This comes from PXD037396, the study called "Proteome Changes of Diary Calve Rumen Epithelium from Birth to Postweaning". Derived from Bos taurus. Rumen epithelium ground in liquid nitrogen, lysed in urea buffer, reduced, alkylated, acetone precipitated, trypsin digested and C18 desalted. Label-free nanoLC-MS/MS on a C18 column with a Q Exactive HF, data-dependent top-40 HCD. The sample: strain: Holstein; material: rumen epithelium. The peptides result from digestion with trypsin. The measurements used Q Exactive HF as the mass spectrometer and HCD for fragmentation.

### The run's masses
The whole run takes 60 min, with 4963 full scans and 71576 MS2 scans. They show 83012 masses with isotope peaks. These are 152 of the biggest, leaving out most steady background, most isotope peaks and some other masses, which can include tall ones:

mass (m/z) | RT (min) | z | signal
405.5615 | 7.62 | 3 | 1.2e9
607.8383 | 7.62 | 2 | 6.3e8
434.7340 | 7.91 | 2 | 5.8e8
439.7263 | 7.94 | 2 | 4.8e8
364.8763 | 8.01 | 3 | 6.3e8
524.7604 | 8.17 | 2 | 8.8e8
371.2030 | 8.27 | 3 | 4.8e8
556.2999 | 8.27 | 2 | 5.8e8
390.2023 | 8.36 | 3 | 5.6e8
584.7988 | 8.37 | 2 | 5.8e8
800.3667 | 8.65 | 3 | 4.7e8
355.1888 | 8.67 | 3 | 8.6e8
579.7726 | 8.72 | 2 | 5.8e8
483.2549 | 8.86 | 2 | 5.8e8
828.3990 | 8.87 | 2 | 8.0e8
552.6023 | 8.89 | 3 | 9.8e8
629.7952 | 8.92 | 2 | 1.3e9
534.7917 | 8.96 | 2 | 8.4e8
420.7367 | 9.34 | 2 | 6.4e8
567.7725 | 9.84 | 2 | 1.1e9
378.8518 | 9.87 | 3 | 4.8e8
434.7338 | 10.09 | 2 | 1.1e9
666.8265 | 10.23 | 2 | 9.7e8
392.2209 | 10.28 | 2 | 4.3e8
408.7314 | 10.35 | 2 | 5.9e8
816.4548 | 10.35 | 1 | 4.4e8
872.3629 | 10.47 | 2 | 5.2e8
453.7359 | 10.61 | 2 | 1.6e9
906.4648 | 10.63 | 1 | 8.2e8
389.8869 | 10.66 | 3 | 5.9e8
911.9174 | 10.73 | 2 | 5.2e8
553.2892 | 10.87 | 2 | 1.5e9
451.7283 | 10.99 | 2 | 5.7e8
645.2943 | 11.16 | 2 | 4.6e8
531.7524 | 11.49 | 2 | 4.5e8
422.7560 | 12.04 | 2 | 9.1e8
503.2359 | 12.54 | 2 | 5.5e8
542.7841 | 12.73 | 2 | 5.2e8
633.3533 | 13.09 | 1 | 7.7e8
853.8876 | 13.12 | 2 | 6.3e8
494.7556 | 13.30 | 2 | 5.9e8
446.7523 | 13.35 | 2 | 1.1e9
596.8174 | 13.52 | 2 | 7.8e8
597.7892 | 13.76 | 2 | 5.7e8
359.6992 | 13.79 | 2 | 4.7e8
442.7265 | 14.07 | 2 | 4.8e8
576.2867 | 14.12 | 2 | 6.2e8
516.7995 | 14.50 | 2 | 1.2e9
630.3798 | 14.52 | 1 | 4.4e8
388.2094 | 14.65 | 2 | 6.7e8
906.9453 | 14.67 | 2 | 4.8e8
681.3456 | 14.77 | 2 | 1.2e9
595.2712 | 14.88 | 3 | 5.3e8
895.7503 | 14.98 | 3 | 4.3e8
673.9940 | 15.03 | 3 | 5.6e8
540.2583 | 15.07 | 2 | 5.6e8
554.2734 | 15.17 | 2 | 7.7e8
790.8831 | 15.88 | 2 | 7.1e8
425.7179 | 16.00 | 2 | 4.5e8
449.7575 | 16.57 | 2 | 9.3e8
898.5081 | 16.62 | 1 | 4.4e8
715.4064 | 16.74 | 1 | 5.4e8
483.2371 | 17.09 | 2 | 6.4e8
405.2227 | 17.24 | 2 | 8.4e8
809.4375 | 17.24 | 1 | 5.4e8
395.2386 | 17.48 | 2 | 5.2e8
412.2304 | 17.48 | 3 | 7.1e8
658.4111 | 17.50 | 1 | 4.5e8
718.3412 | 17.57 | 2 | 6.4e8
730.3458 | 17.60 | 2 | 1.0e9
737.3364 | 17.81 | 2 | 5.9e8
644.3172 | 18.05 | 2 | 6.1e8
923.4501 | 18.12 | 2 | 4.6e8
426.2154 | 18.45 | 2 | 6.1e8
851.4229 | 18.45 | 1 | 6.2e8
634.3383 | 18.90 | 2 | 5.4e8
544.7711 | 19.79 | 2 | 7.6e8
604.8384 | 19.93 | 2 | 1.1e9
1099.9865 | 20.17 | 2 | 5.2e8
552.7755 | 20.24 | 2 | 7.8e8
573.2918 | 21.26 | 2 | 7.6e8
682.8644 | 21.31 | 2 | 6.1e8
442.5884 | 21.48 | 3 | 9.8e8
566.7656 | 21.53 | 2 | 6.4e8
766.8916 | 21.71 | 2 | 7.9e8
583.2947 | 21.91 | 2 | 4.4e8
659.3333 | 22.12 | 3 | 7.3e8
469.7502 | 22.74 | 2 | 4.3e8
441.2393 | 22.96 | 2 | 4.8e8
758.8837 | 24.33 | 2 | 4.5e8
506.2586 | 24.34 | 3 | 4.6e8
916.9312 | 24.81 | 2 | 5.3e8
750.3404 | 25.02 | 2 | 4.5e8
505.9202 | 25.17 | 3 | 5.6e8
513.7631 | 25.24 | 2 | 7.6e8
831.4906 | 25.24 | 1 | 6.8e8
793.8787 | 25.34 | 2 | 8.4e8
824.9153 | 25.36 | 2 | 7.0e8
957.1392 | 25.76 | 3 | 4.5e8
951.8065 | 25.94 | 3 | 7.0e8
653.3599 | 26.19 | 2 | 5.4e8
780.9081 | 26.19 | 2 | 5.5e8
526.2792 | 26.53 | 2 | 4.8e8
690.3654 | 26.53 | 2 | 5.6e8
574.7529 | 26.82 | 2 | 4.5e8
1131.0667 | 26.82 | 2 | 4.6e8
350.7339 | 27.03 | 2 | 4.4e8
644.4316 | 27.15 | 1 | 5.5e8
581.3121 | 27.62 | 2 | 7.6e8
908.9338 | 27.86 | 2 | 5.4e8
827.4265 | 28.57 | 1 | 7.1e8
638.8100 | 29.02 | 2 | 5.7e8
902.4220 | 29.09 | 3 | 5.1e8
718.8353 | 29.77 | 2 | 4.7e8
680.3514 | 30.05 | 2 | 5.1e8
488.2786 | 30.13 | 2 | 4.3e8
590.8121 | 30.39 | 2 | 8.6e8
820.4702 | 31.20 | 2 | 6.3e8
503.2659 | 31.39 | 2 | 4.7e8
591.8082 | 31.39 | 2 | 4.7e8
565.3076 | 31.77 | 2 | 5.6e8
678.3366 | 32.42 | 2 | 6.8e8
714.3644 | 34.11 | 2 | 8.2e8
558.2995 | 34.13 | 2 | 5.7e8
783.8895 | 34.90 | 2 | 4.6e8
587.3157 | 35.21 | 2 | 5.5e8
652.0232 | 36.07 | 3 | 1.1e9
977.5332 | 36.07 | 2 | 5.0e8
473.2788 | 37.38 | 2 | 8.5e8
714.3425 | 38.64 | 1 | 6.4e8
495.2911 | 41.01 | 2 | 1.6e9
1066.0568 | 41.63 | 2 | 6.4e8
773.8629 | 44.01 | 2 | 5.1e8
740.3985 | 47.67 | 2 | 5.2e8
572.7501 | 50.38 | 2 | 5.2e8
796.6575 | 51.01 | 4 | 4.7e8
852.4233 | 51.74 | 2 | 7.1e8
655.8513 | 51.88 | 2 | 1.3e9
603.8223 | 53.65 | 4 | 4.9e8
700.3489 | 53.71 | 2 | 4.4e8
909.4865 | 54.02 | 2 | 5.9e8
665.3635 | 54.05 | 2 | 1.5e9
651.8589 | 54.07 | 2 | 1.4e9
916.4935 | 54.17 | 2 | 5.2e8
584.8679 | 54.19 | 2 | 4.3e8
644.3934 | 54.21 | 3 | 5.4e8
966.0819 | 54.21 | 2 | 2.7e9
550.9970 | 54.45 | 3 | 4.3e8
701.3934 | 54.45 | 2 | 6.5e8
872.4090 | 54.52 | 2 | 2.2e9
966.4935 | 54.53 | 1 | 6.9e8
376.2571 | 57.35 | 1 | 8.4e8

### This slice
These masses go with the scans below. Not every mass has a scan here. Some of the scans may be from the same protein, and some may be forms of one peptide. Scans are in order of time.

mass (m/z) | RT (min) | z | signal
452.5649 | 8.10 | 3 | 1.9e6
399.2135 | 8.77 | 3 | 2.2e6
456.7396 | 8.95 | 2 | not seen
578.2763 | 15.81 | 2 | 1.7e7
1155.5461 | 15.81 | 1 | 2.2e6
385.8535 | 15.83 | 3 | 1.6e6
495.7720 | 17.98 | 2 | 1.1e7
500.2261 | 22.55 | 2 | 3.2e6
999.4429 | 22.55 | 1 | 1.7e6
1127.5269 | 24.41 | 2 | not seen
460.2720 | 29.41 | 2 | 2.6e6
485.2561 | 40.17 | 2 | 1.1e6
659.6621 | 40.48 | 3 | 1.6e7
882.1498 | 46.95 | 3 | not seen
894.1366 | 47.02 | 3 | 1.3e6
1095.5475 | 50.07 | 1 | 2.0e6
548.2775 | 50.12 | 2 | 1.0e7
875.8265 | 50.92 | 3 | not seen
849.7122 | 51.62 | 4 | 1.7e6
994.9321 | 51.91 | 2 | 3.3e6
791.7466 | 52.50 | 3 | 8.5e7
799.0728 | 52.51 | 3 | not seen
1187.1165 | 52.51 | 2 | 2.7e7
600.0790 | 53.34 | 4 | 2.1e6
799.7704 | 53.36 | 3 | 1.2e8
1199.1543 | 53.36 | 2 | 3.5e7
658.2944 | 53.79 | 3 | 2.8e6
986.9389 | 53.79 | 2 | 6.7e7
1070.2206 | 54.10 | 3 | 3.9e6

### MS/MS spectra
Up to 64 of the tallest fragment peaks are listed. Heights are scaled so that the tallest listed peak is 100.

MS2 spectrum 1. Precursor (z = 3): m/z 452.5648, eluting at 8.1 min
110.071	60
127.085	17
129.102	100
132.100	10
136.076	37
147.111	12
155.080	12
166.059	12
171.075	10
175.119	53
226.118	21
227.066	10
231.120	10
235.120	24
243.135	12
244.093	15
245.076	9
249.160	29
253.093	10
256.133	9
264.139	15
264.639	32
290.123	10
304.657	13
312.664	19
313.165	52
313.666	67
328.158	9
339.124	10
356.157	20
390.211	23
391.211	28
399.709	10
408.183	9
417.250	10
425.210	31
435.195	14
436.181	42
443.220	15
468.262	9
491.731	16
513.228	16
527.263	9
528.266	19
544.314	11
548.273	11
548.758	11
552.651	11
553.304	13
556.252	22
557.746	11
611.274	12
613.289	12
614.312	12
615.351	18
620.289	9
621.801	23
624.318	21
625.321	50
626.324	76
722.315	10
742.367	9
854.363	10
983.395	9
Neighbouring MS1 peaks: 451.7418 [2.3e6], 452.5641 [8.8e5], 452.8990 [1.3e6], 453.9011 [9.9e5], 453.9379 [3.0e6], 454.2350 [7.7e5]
Annotation: 132.100 y1; 513.228 y4; 742.367 y6; 557.746 y9++; 621.801 y10++; 243.135 b4++; 614.312 b5; 548.273 b9++; 491.731 y8-NH3++; 548.758 y9-H2O++; 613.289 y10-NH3++; 110.071 imm. H
Proposed sequence: LKDQETKHDEL
Certainty: high, 99%
Protein: Peptidyl-prolyl cis-trans isomerase FKBP9 (FKBP9, Q2KJC8)

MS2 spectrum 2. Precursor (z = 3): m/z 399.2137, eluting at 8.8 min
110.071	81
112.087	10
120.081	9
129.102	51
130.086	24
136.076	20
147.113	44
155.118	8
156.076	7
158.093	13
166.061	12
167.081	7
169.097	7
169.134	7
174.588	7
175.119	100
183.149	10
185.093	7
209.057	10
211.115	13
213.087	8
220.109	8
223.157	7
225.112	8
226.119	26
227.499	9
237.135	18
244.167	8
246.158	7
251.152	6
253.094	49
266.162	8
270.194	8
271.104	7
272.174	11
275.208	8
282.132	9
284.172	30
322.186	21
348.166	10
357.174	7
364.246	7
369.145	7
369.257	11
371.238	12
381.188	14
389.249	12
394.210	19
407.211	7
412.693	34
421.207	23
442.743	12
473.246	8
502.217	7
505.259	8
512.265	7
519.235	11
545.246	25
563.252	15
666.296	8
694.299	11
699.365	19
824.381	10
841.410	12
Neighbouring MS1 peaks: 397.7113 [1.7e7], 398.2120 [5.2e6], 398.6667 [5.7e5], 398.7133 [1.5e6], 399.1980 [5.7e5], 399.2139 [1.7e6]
Annotation: 147.113 y1; 275.208 y2; 389.249 y3; 442.743 y8++; 213.087 b2; 225.112 b4++; 563.252 b6; 282.132 b6++; 694.299 b7; 129.102 y1-H2O; 130.086 y1-NH3; 371.238 y3-H2O; 545.246 b6-H2O; 185.093 a2; 110.071 imm. H
Proposed sequence: [+26.0157]-EGVHGGMINKK
Certainty: fairly high, 85%
Protein: Profilin-1 (PFN1, P02584)

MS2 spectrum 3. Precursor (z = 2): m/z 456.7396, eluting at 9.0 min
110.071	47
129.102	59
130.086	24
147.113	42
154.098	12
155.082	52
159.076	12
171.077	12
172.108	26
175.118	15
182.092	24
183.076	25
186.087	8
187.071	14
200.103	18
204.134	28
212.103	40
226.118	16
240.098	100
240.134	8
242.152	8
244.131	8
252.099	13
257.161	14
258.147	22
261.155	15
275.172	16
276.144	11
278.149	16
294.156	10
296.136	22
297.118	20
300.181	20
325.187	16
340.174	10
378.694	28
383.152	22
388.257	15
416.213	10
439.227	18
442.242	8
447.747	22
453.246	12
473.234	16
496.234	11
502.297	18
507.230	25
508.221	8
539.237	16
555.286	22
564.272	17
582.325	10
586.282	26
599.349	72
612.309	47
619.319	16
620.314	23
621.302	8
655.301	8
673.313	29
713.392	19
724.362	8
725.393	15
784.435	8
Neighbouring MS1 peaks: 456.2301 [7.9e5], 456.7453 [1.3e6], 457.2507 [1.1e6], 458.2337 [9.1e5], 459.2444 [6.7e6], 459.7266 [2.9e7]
Annotation: 147.113 y1; 261.155 y2; 619.319 y6; 378.694 y7++; 294.156 b3; 539.237 b6; 130.086 y1-NH3; 244.131 y2-NH3; 276.144 b3-H2O; 129.102 a2; 383.152 HGGM internal; 110.071 imm. H
Proposed sequence: GVHGGMINK
Certainty: high, 99%
Protein: Profilin-1 (PFN1, P02584)

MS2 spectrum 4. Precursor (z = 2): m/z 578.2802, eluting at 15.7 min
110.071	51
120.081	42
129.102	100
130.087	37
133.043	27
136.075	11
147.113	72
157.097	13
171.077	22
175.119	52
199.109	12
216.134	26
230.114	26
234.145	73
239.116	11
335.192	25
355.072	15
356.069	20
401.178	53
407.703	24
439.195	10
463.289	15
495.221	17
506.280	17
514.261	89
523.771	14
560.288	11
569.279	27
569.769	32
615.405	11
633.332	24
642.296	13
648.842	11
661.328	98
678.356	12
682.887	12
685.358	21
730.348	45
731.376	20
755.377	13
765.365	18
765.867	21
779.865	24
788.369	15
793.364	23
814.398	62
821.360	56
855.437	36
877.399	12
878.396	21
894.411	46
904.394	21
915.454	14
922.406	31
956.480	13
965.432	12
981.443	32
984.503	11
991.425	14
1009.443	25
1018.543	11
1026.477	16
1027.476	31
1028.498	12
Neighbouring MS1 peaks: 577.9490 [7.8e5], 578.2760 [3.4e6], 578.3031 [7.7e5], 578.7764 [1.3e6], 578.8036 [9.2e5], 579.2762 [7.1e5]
Annotation: 147.113 y1; 234.145 y2; 335.192 y3; 495.221 y4; 642.296 y5; 755.377 y6; 401.178 b3; 514.261 b4; 661.328 b5; 821.360 b6; 922.406 b7; 1009.443 b8; 129.102 y1-H2O; 130.087 y1-NH3; 216.134 y2-H2O; 981.443 y8-H2O; 904.394 b7-H2O; 991.425 b8-H2O; 633.332 a5; 793.364 a6; 894.411 a7; 569.279 precursor-H2O++; 569.769 precursor-NH3++; 120.081 imm. F; 133.043 imm. C(cam)
Proposed sequence: REDIFC[+57.0215]TSK
Certainty: high, 99%
Protein: Aldo-keto reductase family 1 member C4 (LOC782061, G3X7D7)

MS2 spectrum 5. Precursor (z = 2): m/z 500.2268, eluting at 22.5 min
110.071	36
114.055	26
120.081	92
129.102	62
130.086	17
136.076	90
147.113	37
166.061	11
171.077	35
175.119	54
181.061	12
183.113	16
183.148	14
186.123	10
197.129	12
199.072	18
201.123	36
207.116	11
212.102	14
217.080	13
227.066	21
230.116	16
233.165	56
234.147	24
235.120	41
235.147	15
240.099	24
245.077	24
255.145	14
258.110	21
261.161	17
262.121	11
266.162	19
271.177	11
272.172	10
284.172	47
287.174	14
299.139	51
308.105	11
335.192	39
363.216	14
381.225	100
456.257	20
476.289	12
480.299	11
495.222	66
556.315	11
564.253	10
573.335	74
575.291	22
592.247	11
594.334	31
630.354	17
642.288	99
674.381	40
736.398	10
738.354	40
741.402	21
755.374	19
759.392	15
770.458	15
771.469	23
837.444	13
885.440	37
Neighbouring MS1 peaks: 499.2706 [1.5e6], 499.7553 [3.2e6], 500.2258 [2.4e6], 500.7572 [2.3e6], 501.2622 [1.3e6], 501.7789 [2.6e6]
Against scan 4, the neutral mass is about 156.11 Da lighter. The peaks in common include scan 4's y1, y2, y3, y4, y5 and y6. Moved by the same mass: that scan's b3 to 245.077 (b2 here).
Annotation: 147.113 y1; 234.147 y2; 335.192 y3; 495.222 y4; 642.288 y5; 755.374 y6; 245.077 b2; 129.102 y1-H2O; 130.086 y1-NH3; 738.354 y6-NH3; 227.066 b2-H2O; 217.080 a2; 120.081 imm. F
Proposed sequence: EDIFC[+57.0215]TSK
Certainty: high, 99%
Protein: Aldo-keto reductase family 1 member C4 (LOC782061, G3X7D7)

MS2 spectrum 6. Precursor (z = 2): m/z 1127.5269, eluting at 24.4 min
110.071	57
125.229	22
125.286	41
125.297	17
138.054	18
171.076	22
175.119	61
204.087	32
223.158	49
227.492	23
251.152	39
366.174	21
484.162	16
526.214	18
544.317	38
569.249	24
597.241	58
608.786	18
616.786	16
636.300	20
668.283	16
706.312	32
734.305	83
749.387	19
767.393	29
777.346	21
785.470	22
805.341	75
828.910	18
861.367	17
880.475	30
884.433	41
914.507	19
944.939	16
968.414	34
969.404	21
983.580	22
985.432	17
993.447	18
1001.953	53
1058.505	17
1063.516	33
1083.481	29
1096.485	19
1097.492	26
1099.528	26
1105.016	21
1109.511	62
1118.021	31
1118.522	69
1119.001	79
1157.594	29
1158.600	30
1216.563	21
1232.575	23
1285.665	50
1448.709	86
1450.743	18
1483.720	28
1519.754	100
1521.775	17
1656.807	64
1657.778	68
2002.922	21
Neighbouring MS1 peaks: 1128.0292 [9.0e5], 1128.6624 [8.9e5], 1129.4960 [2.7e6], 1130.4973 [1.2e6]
Annotation: 175.119 y1; 544.317 y5; 785.470 y7; 914.507 y8; 1157.594 y10; 1285.665 y11; 1448.709 y12; 1519.754 y13; 1656.807 y14; 828.910 y14++; 2002.922 y17; 1001.953 y17++; 1058.505 y18++; 251.152 b2; 366.174 b3; 526.214 b4; 597.241 b5; 734.305 b6; 805.341 b7; 968.414 b8; 993.447 y17-NH3++; 223.158 a2; 569.249 a5; 706.312 a6; 777.346 a7; 1118.021 precursor-H2O++; 1118.522 precursor-NH3++; 484.162 DC[+57.0215]AH internal; 110.071 imm. H; 1158.600 y10 13C
Proposed sequence: HIDC[+57.0215]AHAYQNEEQIGQAIR picked at isotope +1
Certainty: high, 99%
Protein: Aldo-keto reductase family 1 member C4 (LOC782061, G3X7D7)

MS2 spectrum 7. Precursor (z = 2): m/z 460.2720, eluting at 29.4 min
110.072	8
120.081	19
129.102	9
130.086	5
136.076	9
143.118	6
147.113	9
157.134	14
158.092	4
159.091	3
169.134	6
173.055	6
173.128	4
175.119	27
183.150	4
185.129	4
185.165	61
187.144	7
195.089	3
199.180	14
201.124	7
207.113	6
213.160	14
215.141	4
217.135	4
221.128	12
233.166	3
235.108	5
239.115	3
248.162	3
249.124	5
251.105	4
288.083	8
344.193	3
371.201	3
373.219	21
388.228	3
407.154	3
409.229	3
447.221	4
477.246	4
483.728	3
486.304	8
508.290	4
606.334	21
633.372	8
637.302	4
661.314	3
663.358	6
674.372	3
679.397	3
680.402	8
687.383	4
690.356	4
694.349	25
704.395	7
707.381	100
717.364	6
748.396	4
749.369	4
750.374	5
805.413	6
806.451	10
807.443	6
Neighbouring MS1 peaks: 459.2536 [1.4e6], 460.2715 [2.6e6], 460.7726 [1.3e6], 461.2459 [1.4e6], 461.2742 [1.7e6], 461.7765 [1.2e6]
Annotation: 175.119 y1; 388.228 y3; 606.334 y5; 707.381 y6; 806.451 y7; 213.160 b2; 158.092 y1-NH3; 371.201 y3-NH3; 690.356 y6-NH3; 185.165 a2; 173.128 VT-CO internal; 201.124 VT internal; 221.128 TF-CO internal; 249.124 TF internal; 120.081 imm. F
Proposed sequence: LVTFANVR
Certainty: high, 99%
Protein: Protein transport protein Sec31A (SEC31A, A0AAA9SZZ0)

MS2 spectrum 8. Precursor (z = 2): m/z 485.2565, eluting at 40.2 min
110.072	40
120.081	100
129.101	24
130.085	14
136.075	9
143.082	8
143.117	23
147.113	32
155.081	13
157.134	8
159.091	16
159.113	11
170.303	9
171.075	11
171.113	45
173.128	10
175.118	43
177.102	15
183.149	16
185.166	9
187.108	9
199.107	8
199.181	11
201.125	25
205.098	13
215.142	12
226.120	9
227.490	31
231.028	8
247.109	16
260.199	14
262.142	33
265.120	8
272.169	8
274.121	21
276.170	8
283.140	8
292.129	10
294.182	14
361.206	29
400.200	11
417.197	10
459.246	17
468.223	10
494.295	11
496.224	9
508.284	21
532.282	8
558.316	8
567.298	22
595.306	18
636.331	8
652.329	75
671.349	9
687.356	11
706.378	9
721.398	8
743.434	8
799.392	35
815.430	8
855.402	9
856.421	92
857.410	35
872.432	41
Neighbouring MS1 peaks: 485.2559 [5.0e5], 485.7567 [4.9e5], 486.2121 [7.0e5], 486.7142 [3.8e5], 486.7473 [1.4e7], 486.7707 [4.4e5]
Annotation: 147.113 y1; 262.142 y2; 361.206 y3; 508.284 y4; 595.306 y5; 652.329 y6; 799.392 y7; 400.200 y7++; 856.421 y8; 171.113 b2; 129.101 y1-H2O; 130.085 y1-NH3; 143.117 a2; 177.102 GF-CO internal; 205.098 GF internal; 274.121 FGS-H2O internal; 292.129 FGS internal; 120.081 imm. F
Proposed sequence: LGFGSFVDK
Certainty: low, 50%
Alternatives: IGFGSFVDK - low, 50%
Protein: Integrin beta-5 (ITGB5, P80747) (or a close relative)

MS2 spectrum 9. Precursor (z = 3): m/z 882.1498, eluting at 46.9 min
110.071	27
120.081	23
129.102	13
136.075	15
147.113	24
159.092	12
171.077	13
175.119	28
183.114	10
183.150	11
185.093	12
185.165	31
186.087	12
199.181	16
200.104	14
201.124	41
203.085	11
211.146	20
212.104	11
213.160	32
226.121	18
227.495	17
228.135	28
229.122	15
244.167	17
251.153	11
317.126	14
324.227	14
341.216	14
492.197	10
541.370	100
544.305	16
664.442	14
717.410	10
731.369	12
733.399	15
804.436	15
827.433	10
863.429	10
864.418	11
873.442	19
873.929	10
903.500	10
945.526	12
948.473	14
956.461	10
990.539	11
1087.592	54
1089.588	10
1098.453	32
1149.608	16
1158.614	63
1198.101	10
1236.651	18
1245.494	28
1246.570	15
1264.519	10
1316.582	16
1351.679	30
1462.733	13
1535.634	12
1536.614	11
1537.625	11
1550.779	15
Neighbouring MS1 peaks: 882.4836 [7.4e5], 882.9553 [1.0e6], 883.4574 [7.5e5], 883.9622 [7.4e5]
Annotation: 147.113 y1; 733.399 y7; 804.436 y8; 903.500 y9; 990.539 y10; 229.122 b2; 1087.592 b11; 544.305 b11++; 129.102 y1-H2O; 201.124 a2; 110.071 imm. H
Proposed sequence: EVANAVVHPLGQALGTPSVAGSESLLK
Certainty: fairly high, 90%
Protein: Ral GTPase activating protein non-catalytic subunit beta (RALGAPB, A0A3Q1MVU0)

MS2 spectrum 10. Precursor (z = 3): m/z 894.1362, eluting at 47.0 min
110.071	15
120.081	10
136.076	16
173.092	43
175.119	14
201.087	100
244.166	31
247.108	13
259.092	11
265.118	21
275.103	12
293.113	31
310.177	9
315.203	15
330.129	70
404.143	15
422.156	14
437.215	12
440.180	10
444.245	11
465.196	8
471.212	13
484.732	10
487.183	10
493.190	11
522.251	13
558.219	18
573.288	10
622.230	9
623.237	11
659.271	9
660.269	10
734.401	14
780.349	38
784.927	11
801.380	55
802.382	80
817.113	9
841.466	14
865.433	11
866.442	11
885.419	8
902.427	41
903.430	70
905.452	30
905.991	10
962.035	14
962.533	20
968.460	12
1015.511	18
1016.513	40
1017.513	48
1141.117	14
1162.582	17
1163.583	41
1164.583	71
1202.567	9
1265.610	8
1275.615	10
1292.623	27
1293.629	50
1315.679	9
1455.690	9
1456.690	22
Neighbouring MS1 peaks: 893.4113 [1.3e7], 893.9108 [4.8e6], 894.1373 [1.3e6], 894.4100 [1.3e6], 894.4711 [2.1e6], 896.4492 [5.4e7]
Annotation: 175.119 y1; 734.401 y13++; 784.927 y14++; 841.466 y15++; 962.035 y17++; 1141.117 y21++; 817.113 y23+++; 659.271 b8; 1292.623 b14-H2O; 1293.629 b14-NH3; 962.533 y17++ 13C
Proposed sequence: GSSPAGSDVIQLTPQEVTVTLRPGDR
Certainty: fairly high, 90%
Protein: Integrin beta-5 (ITGB5, P80747)

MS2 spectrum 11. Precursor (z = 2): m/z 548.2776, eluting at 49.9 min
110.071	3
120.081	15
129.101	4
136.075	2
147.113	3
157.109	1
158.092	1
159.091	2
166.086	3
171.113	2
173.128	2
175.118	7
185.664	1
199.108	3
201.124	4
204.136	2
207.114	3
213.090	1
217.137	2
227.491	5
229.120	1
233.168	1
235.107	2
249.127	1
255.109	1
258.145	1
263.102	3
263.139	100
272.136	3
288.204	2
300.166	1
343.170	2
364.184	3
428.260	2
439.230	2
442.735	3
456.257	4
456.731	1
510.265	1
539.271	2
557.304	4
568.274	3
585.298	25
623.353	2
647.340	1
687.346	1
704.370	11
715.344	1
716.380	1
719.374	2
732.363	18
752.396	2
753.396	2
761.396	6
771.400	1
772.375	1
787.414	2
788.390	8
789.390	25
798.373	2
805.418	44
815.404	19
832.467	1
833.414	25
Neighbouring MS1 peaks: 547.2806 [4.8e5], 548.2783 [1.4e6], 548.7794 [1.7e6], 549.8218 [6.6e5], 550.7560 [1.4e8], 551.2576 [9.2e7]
Annotation: 166.086 y1; 263.139 y2; 364.184 y3; 753.396 y6; 272.136 b2; 343.170 b3; 456.257 b4; 585.298 b5; 732.363 b6; 833.414 b7; 255.109 b2-NH3; 439.230 b4-NH3; 568.274 b5-NH3; 715.344 b6-NH3; 815.404 b7-H2O; 456.731 b8-H2O++; 428.260 a4; 557.304 a5; 704.370 a6; 805.418 a7; 539.271 precursor-H2O++; 171.113 TP-CO internal; 199.108 TP internal; 120.081 imm. F
Proposed sequence: RDALEFTPF
Certainty: high, 99%
Protein: Aldo-keto reductase family 1 member C4 (LOC782061, G3X7D7)

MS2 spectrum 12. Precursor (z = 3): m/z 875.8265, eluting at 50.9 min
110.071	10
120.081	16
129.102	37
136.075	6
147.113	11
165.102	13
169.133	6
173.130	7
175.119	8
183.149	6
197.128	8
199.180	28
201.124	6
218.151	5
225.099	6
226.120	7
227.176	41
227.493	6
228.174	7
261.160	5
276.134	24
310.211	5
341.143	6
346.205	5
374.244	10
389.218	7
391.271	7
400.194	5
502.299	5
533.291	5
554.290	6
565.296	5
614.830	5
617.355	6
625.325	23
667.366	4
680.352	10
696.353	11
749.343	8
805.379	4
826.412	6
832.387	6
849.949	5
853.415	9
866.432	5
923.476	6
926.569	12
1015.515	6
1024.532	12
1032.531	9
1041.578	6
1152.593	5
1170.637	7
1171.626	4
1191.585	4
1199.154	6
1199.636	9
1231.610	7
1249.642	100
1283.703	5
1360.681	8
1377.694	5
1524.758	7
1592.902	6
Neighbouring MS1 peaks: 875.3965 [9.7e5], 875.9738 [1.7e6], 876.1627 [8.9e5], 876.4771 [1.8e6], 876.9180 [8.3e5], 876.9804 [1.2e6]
Annotation: 147.113 y1; 346.205 y3; 617.355 y6; 926.569 y9; 1041.578 y10; 1170.637 y11; 1283.703 y12; 1592.902 y15; 1199.154 y22++; 228.174 b2; 1032.531 b9; 565.296 b10++; 614.830 b11++; 849.949 b15++; 129.102 y1-H2O; 667.366 b6-NH3; 1015.515 b9-NH3; 110.071 imm. H
Proposed sequence: VKGWVNPNHPVLLEDPVLSAIAQK picked at isotope +1
Certainty: fairly high, 90%
Protein: Aldo-keto reductase family 1 member C4 (LOC782061, G3X7D7)

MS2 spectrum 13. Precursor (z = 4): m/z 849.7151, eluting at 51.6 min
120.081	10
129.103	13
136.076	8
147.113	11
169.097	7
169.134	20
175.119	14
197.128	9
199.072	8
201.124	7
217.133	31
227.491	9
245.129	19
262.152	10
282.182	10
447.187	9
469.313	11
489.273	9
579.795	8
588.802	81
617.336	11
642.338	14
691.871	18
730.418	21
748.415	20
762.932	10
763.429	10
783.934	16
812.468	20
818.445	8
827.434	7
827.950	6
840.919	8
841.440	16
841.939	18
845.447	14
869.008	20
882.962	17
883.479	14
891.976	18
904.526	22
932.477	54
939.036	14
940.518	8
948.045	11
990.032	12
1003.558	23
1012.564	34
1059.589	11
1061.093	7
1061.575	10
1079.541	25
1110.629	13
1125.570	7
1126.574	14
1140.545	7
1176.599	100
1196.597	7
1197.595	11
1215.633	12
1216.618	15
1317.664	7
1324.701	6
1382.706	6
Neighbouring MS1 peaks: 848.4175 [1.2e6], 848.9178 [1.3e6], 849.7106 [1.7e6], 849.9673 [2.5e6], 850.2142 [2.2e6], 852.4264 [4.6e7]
Annotation: 175.119 y1; 262.152 y2; 489.273 y4; 617.336 y5; 730.418 y6; 845.447 y7; 932.477 y8; 1079.541 y9; 1176.599 y10; 588.802 y10++; 762.932 b14++; 812.468 b15++; 869.008 b16++; 904.526 b17++; 948.045 b18++; 1012.564 b19++; 1061.093 b20++; 1110.629 b21++; 245.129 y2-NH3; 827.434 y7-H2O; 579.795 y10-H2O++; 1216.618 y22-NH3++; 939.036 b18-H2O++; 1003.558 b19-H2O++; 1324.701 b25-H2O++; 169.134 PV-CO internal; 197.128 PV internal; 201.124 SL internal; 447.187 PFSD internal; 120.081 imm. F; 763.429 b14++ 13C
Proposed sequence: KLPPLPSLTSQPHQVLASEPVPFSDLQQVSR
Certainty: high, 99%
Protein: Ragulator complex protein LAMTOR1 (LAMTOR1, Q3T0D8)

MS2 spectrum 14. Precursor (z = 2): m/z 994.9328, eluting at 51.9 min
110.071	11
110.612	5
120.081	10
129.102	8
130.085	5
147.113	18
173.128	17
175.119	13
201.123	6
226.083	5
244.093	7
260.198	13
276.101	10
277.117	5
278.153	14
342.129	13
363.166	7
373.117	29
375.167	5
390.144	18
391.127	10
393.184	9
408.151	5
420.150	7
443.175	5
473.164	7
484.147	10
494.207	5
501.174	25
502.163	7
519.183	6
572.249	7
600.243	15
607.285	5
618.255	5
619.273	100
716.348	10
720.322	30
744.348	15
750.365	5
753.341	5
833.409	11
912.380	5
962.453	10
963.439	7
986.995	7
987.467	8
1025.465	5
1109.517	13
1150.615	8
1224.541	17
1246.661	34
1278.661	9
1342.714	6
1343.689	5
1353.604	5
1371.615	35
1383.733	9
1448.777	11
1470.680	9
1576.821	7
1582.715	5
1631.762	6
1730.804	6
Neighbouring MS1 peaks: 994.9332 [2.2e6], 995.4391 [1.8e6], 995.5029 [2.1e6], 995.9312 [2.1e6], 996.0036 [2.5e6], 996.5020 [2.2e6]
Annotation: 147.113 y1; 278.153 y2; 393.184 y3; 619.273 y5; 720.322 y6; 833.409 y7; 962.453 y8; 1109.517 y9; 1224.541 y10; 1371.615 y11; 1470.680 y12; 244.093 b2; 391.127 b3; 519.183 b4; 618.255 b5; 129.102 y1-H2O; 130.085 y1-NH3; 375.167 y3-H2O; 1353.604 y11-H2O; 226.083 b2-H2O; 373.117 b3-H2O; 501.174 b4-H2O; 502.163 b4-NH3; 600.243 b5-H2O; 276.101 M[+15.9949]Q internal; 277.117 FE internal; 342.129 PED internal; 390.144 NM[+15.9949]Q internal; 443.175 TPED internal; 120.081 imm. F
Proposed sequence: ENM[+15.9949]QVFDFELTPEDMK
Certainty: high, 99%
Protein: Aldo-keto reductase family 1 member C4 (LOC782061, G3X7D7)
Probable co-eluting peptide: FSQMLHPIFEEASNVIK (2+), giving 260.198 y2; 363.166 b3; 494.207 b4; 744.348 b6; 1246.661 y11; 1383.733 y12

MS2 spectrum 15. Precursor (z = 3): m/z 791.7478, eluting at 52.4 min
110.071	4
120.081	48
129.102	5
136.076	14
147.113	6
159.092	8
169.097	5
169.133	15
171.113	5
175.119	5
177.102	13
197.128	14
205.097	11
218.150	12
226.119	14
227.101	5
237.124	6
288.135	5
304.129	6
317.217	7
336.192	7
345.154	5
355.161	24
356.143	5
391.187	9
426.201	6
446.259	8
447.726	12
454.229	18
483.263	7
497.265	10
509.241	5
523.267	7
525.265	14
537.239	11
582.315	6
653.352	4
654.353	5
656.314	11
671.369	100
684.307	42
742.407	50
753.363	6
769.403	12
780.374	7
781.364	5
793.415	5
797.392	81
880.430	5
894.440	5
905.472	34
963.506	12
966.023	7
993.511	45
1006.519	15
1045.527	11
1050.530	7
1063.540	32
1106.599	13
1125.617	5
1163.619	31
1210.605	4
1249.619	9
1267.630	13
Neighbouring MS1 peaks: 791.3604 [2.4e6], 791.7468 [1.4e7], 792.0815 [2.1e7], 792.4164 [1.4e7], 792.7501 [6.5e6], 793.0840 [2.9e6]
Annotation: 147.113 y1; 218.150 y2; 317.217 y3; 446.259 y4; 671.369 y6; 336.192 y6++; 742.407 y7; 905.472 y8; 1006.519 y9; 1063.540 y10; 1210.605 y11; 1267.630 y12; 537.239 b5; 684.307 b6; 797.392 b7; 894.440 b8; 447.726 b8++; 993.511 b9; 497.265 b9++; 1106.599 b10; 1163.619 b11; 582.315 b11++; 129.102 y1-H2O; 653.352 y6-H2O; 654.353 y6-NH3; 1045.527 y10-H2O; 523.267 y10-H2O++; 1249.619 y12-H2O; 780.374 b7-NH3; 656.314 a6; 769.403 a7; 169.097 AP internal; 169.133 PV-CO internal; 171.113 LG internal; 177.102 GF-CO internal; 197.128 PV internal; 205.097 GF internal; 226.119 PQ internal; 355.161 PQE internal; 426.201 APQE internal; 454.229 PQEV internal; 525.265 PQEVA internal; 110.071 imm. H; 120.081 imm. F; 136.076 imm. Y
Proposed sequence: LNDGHFIPVLGFGTYAPQEVAK
Certainty: high, 99%
Protein: Aldo-keto reductase family 1 member C4 (LOC782061, G3X7D7)

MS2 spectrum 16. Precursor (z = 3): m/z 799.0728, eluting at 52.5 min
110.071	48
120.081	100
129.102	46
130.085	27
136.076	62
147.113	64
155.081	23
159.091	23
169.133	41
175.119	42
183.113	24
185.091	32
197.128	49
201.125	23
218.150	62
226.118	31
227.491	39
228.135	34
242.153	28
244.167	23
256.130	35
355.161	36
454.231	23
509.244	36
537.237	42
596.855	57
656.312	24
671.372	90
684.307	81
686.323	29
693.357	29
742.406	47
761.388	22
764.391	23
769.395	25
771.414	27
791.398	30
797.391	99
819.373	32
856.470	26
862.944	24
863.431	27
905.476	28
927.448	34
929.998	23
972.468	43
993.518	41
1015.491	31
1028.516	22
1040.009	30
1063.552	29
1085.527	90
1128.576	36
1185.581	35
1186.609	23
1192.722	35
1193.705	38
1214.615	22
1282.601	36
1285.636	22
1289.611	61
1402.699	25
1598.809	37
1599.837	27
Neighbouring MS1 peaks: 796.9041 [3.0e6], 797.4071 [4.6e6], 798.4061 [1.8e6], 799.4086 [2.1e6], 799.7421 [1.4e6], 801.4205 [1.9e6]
Compared with scan 15, this peptide measures about 21.97 Da heavier. The peaks in common include scan 15's b5, b6, b7, b9, y1 and y2. Moved by the same mass: that scan's y6 to 693.357, y7 to 764.391, y8 to 927.448, y9 to 1028.516, y10 to 1085.527.
Annotation: 147.113 y1; 218.150 y2; 693.357 y6; 764.391 y7; 927.448 y8; 1028.516 y9; 1085.527 y10; 1289.611 y12; 1402.699 y13; 1598.809 y15; 856.470 y16++; 929.998 y17++; 228.135 b2; 537.237 b5; 684.307 b6; 797.391 b7; 993.518 b9; 1040.009 b19++; 129.102 y1-H2O; 130.085 y1-NH3; 201.125 y2-NH3; 791.398 y15-NH3++; 509.244 a5; 656.312 a6; 769.395 a7; 169.133 PV-CO internal; 197.128 PV internal; 226.118 PQ internal; 110.071 imm. H; 120.081 imm. F; 136.076 imm. Y
Proposed sequence: LNDGHFIPVLGFGTYAPQEVAK + a sodium ion in place of a proton (+21.982 Da) (site open)
Certainty: fairly high, 90%
Protein: Aldo-keto reductase family 1 member C4 (LOC782061, G3X7D7)

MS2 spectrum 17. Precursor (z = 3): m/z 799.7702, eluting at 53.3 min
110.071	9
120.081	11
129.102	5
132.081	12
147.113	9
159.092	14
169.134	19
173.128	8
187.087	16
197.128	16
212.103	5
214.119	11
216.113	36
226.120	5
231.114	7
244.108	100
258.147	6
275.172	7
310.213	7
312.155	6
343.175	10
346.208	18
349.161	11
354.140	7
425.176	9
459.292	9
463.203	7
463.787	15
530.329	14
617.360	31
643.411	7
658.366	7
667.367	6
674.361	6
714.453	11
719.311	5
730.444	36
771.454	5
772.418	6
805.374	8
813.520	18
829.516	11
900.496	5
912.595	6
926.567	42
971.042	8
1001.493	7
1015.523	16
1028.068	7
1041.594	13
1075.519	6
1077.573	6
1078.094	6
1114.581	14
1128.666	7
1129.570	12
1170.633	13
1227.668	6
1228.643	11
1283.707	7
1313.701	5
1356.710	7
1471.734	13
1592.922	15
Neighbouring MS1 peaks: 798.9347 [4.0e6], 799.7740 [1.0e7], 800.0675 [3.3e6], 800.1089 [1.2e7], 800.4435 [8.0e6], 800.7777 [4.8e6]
Annotation: 147.113 y1; 275.172 y2; 346.208 y3; 459.292 y4; 530.329 y5; 617.360 y6; 730.444 y7; 829.516 y8; 926.567 y9; 463.787 y9++; 1041.594 y10; 1170.633 y11; 1283.707 y12; 1592.922 y15; 971.042 y18++; 1028.068 y19++; 244.108 b2; 343.175 b3; 805.374 b7; 1001.493 b9; 1114.581 b10; 1227.668 b11; 1356.710 b12; 1471.734 b13; 129.102 y1-H2O; 258.147 y2-NH3; 216.113 a2; 169.134 PV-CO internal; 197.128 PV internal; 212.103 NP internal; 214.119 VN internal; 310.213 PVL internal; 312.155 DPV internal; 349.161 PNH internal; 463.203 NPNH internal; 658.366 PNHPVL internal; 667.367 PVLLED internal; 110.071 imm. H; 159.092 imm. W
Proposed sequence: GWVNPNHPVLLEDPVLSAIAQK
Certainty: high, 99%
Protein: Aldo-keto reductase family 1 member C4 (LOC782061, G3X7D7)

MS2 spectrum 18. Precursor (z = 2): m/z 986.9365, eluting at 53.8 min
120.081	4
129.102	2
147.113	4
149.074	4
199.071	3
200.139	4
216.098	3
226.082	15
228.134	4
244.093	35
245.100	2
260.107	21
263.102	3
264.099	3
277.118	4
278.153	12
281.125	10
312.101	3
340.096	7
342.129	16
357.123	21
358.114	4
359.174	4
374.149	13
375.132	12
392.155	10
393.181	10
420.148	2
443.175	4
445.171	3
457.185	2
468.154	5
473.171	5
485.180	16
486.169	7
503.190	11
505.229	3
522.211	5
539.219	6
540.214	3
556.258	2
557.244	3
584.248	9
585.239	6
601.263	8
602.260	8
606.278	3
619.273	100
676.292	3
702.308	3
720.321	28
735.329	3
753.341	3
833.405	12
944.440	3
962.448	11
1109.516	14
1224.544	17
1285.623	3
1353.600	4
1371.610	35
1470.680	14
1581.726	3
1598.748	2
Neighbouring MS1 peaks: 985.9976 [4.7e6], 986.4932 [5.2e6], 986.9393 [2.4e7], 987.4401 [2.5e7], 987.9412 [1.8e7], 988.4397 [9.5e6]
Compared with scan 14, this peptide measures about 15.99 Da lighter. Recurring here: that scan's y5, y6, y7, y8, y9, y10, y11 and y12. Moved by the same mass: that scan's b3 to 375.132, b4 to 503.190, b5 to 602.260.
Annotation: 147.113 y1; 278.153 y2; 393.181 y3; 619.273 y5; 720.321 y6; 833.405 y7; 962.448 y8; 1109.516 y9; 1224.544 y10; 1371.610 y11; 1470.680 y12; 1598.748 y13; 244.093 b2; 375.132 b3; 503.190 b4; 602.260 b5; 129.102 y1-H2O; 601.263 y5-H2O; 702.308 y6-H2O; 944.440 y8-H2O; 1353.600 y11-H2O; 1581.726 y13-NH3; 226.082 b2-H2O; 357.123 b3-H2O; 485.180 b4-H2O; 486.169 b4-NH3; 584.248 b5-H2O; 585.239 b5-NH3; 216.098 a2; 200.139 QV-CO internal; 228.134 QV internal; 260.107 MQ internal; 263.102 FD internal; 277.118 FE internal; 342.129 PED internal; 359.174 MQV internal; 374.149 NMQ internal; 443.175 TPED internal; 473.171 PEDM internal; 505.229 DFEL internal; 120.081 imm. F
Proposed sequence: ENMQVFDFELTPEDMK
Certainty: high, 99%
Protein: Aldo-keto reductase family 1 member C4 (LOC782061, G3X7D7)

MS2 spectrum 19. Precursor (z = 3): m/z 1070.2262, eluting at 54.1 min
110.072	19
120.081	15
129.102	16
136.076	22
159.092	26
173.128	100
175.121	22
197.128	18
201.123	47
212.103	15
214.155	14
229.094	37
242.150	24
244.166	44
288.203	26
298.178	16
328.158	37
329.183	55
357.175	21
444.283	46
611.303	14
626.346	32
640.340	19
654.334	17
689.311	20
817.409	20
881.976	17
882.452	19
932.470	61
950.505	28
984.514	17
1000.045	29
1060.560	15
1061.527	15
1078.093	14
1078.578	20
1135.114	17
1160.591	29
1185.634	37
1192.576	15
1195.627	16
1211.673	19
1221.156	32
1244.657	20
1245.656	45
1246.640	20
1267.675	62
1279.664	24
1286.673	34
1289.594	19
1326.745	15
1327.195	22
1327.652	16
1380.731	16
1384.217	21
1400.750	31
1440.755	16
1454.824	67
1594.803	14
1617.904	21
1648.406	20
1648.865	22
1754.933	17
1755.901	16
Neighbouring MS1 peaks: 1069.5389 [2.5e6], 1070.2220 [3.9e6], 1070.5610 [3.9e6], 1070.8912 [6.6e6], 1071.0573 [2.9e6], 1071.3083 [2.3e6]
Annotation: 244.166 y2; 932.470 y8; 1060.560 y9; 1454.824 y13; 1617.904 y14; 1754.933 y15; 1000.045 y17++; 1195.627 y20++; 1384.217 y23++; 1440.755 y24++; 201.123 b2; 329.183 b3; 129.102 y1-H2O; 817.409 y7-H2O; 1192.576 b10-H2O; 173.128 a2; 357.175 QLD internal; 689.311 PGEELY internal; 110.072 imm. H; 136.076 imm. Y
Proposed sequence: SLQLDYVDLYIMHYPLALKPGEELYPK
Certainty: fairly high, 90%
Protein: Aldo-keto reductase family 1 member C4 (LOC782061, G3X7D7)

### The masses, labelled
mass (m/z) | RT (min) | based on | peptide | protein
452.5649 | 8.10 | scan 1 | LKDQETKHDEL | FKBP9
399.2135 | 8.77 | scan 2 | [+26.0157]-EGVHGGMINKK | PFN1
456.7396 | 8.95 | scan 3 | GVHGGMINK | PFN1
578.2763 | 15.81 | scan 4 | REDIFC[+57.0215]TSK | Aldo-keto reductase family 1 member C4 (G3X7D7)
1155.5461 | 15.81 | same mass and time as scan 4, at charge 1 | REDIFC[+57.0215]TSK | Aldo-keto reductase family 1 member C4 (G3X7D7)
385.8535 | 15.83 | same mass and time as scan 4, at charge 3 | REDIFC[+57.0215]TSK | Aldo-keto reductase family 1 member C4 (G3X7D7)
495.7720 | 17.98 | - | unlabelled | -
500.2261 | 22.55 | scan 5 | EDIFC[+57.0215]TSK | Aldo-keto reductase family 1 member C4 (G3X7D7)
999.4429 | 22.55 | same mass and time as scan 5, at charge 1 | EDIFC[+57.0215]TSK | Aldo-keto reductase family 1 member C4 (G3X7D7)
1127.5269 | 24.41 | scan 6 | HIDC[+57.0215]AHAYQNEEQIGQAIR picked at isotope +1 | Aldo-keto reductase family 1 member C4 (G3X7D7)
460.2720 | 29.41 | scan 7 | LVTFANVR | SEC31A
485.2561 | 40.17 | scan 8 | LGFGSFVDK (I or L uncertain) | ITGB5 (or a close relative)
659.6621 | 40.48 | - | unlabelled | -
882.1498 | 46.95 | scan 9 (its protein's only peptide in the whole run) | EVANAVVHPLGQALGTPSVAGSESLLK | RALGAPB (rests on one peptide)
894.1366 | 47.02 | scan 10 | GSSPAGSDVIQLTPQEVTVTLRPGDR | ITGB5
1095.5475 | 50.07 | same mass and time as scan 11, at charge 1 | RDALEFTPF | Aldo-keto reductase family 1 member C4 (G3X7D7)
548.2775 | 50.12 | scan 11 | RDALEFTPF | Aldo-keto reductase family 1 member C4 (G3X7D7)
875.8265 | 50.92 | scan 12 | VKGWVNPNHPVLLEDPVLSAIAQK picked at isotope +1 | Aldo-keto reductase family 1 member C4 (G3X7D7)
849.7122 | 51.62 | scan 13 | KLPPLPSLTSQPHQVLASEPVPFSDLQQVSR | LAMTOR1
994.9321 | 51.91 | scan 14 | ENM[+15.9949]QVFDFELTPEDMK | Aldo-keto reductase family 1 member C4 (G3X7D7)
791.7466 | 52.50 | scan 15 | LNDGHFIPVLGFGTYAPQEVAK | Aldo-keto reductase family 1 member C4 (G3X7D7)
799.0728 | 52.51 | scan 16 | LNDGHFIPVLGFGTYAPQEVAK and a sodium ion in place of a proton (+21.982 Da), position not fixed by the fragments | Aldo-keto reductase family 1 member C4 (G3X7D7)
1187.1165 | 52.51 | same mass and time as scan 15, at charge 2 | LNDGHFIPVLGFGTYAPQEVAK | Aldo-keto reductase family 1 member C4 (G3X7D7)
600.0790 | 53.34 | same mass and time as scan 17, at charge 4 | GWVNPNHPVLLEDPVLSAIAQK | Aldo-keto reductase family 1 member C4 (G3X7D7)
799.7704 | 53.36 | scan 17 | GWVNPNHPVLLEDPVLSAIAQK | Aldo-keto reductase family 1 member C4 (G3X7D7)
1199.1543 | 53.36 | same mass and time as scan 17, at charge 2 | GWVNPNHPVLLEDPVLSAIAQK | Aldo-keto reductase family 1 member C4 (G3X7D7)
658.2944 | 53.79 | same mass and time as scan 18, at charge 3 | ENMQVFDFELTPEDMK | Aldo-keto reductase family 1 member C4 (G3X7D7)
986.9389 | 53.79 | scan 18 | ENMQVFDFELTPEDMK | Aldo-keto reductase family 1 member C4 (G3X7D7)
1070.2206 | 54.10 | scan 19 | SLQLDYVDLYIMHYPLALKPGEELYPK | Aldo-keto reductase family 1 member C4 (G3X7D7)

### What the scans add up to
- Scans 2 and 3: 2 peptides of Profilin-1 (PFN1, P02584). These scans cover residues 117-127 of its 140 residues.
- Scans 4, 5, 6, 11, 12, 14, 15, 16, 17, 18 and 19: 9 peptides of Aldo-keto reductase family 1 member C4 (LOC782061, G3X7D7). These scans cover residues 30-60, 68-86, 96-104, 125-151, 244-267 and 299-314 of its 343 residues.
- Scans 8 and 10: 2 peptides of Integrin beta-5 (ITGB5, P80747). These scans cover residues 98-123 and 177-185 of its 800 residues. 1 of the peptides could also come from a close relative.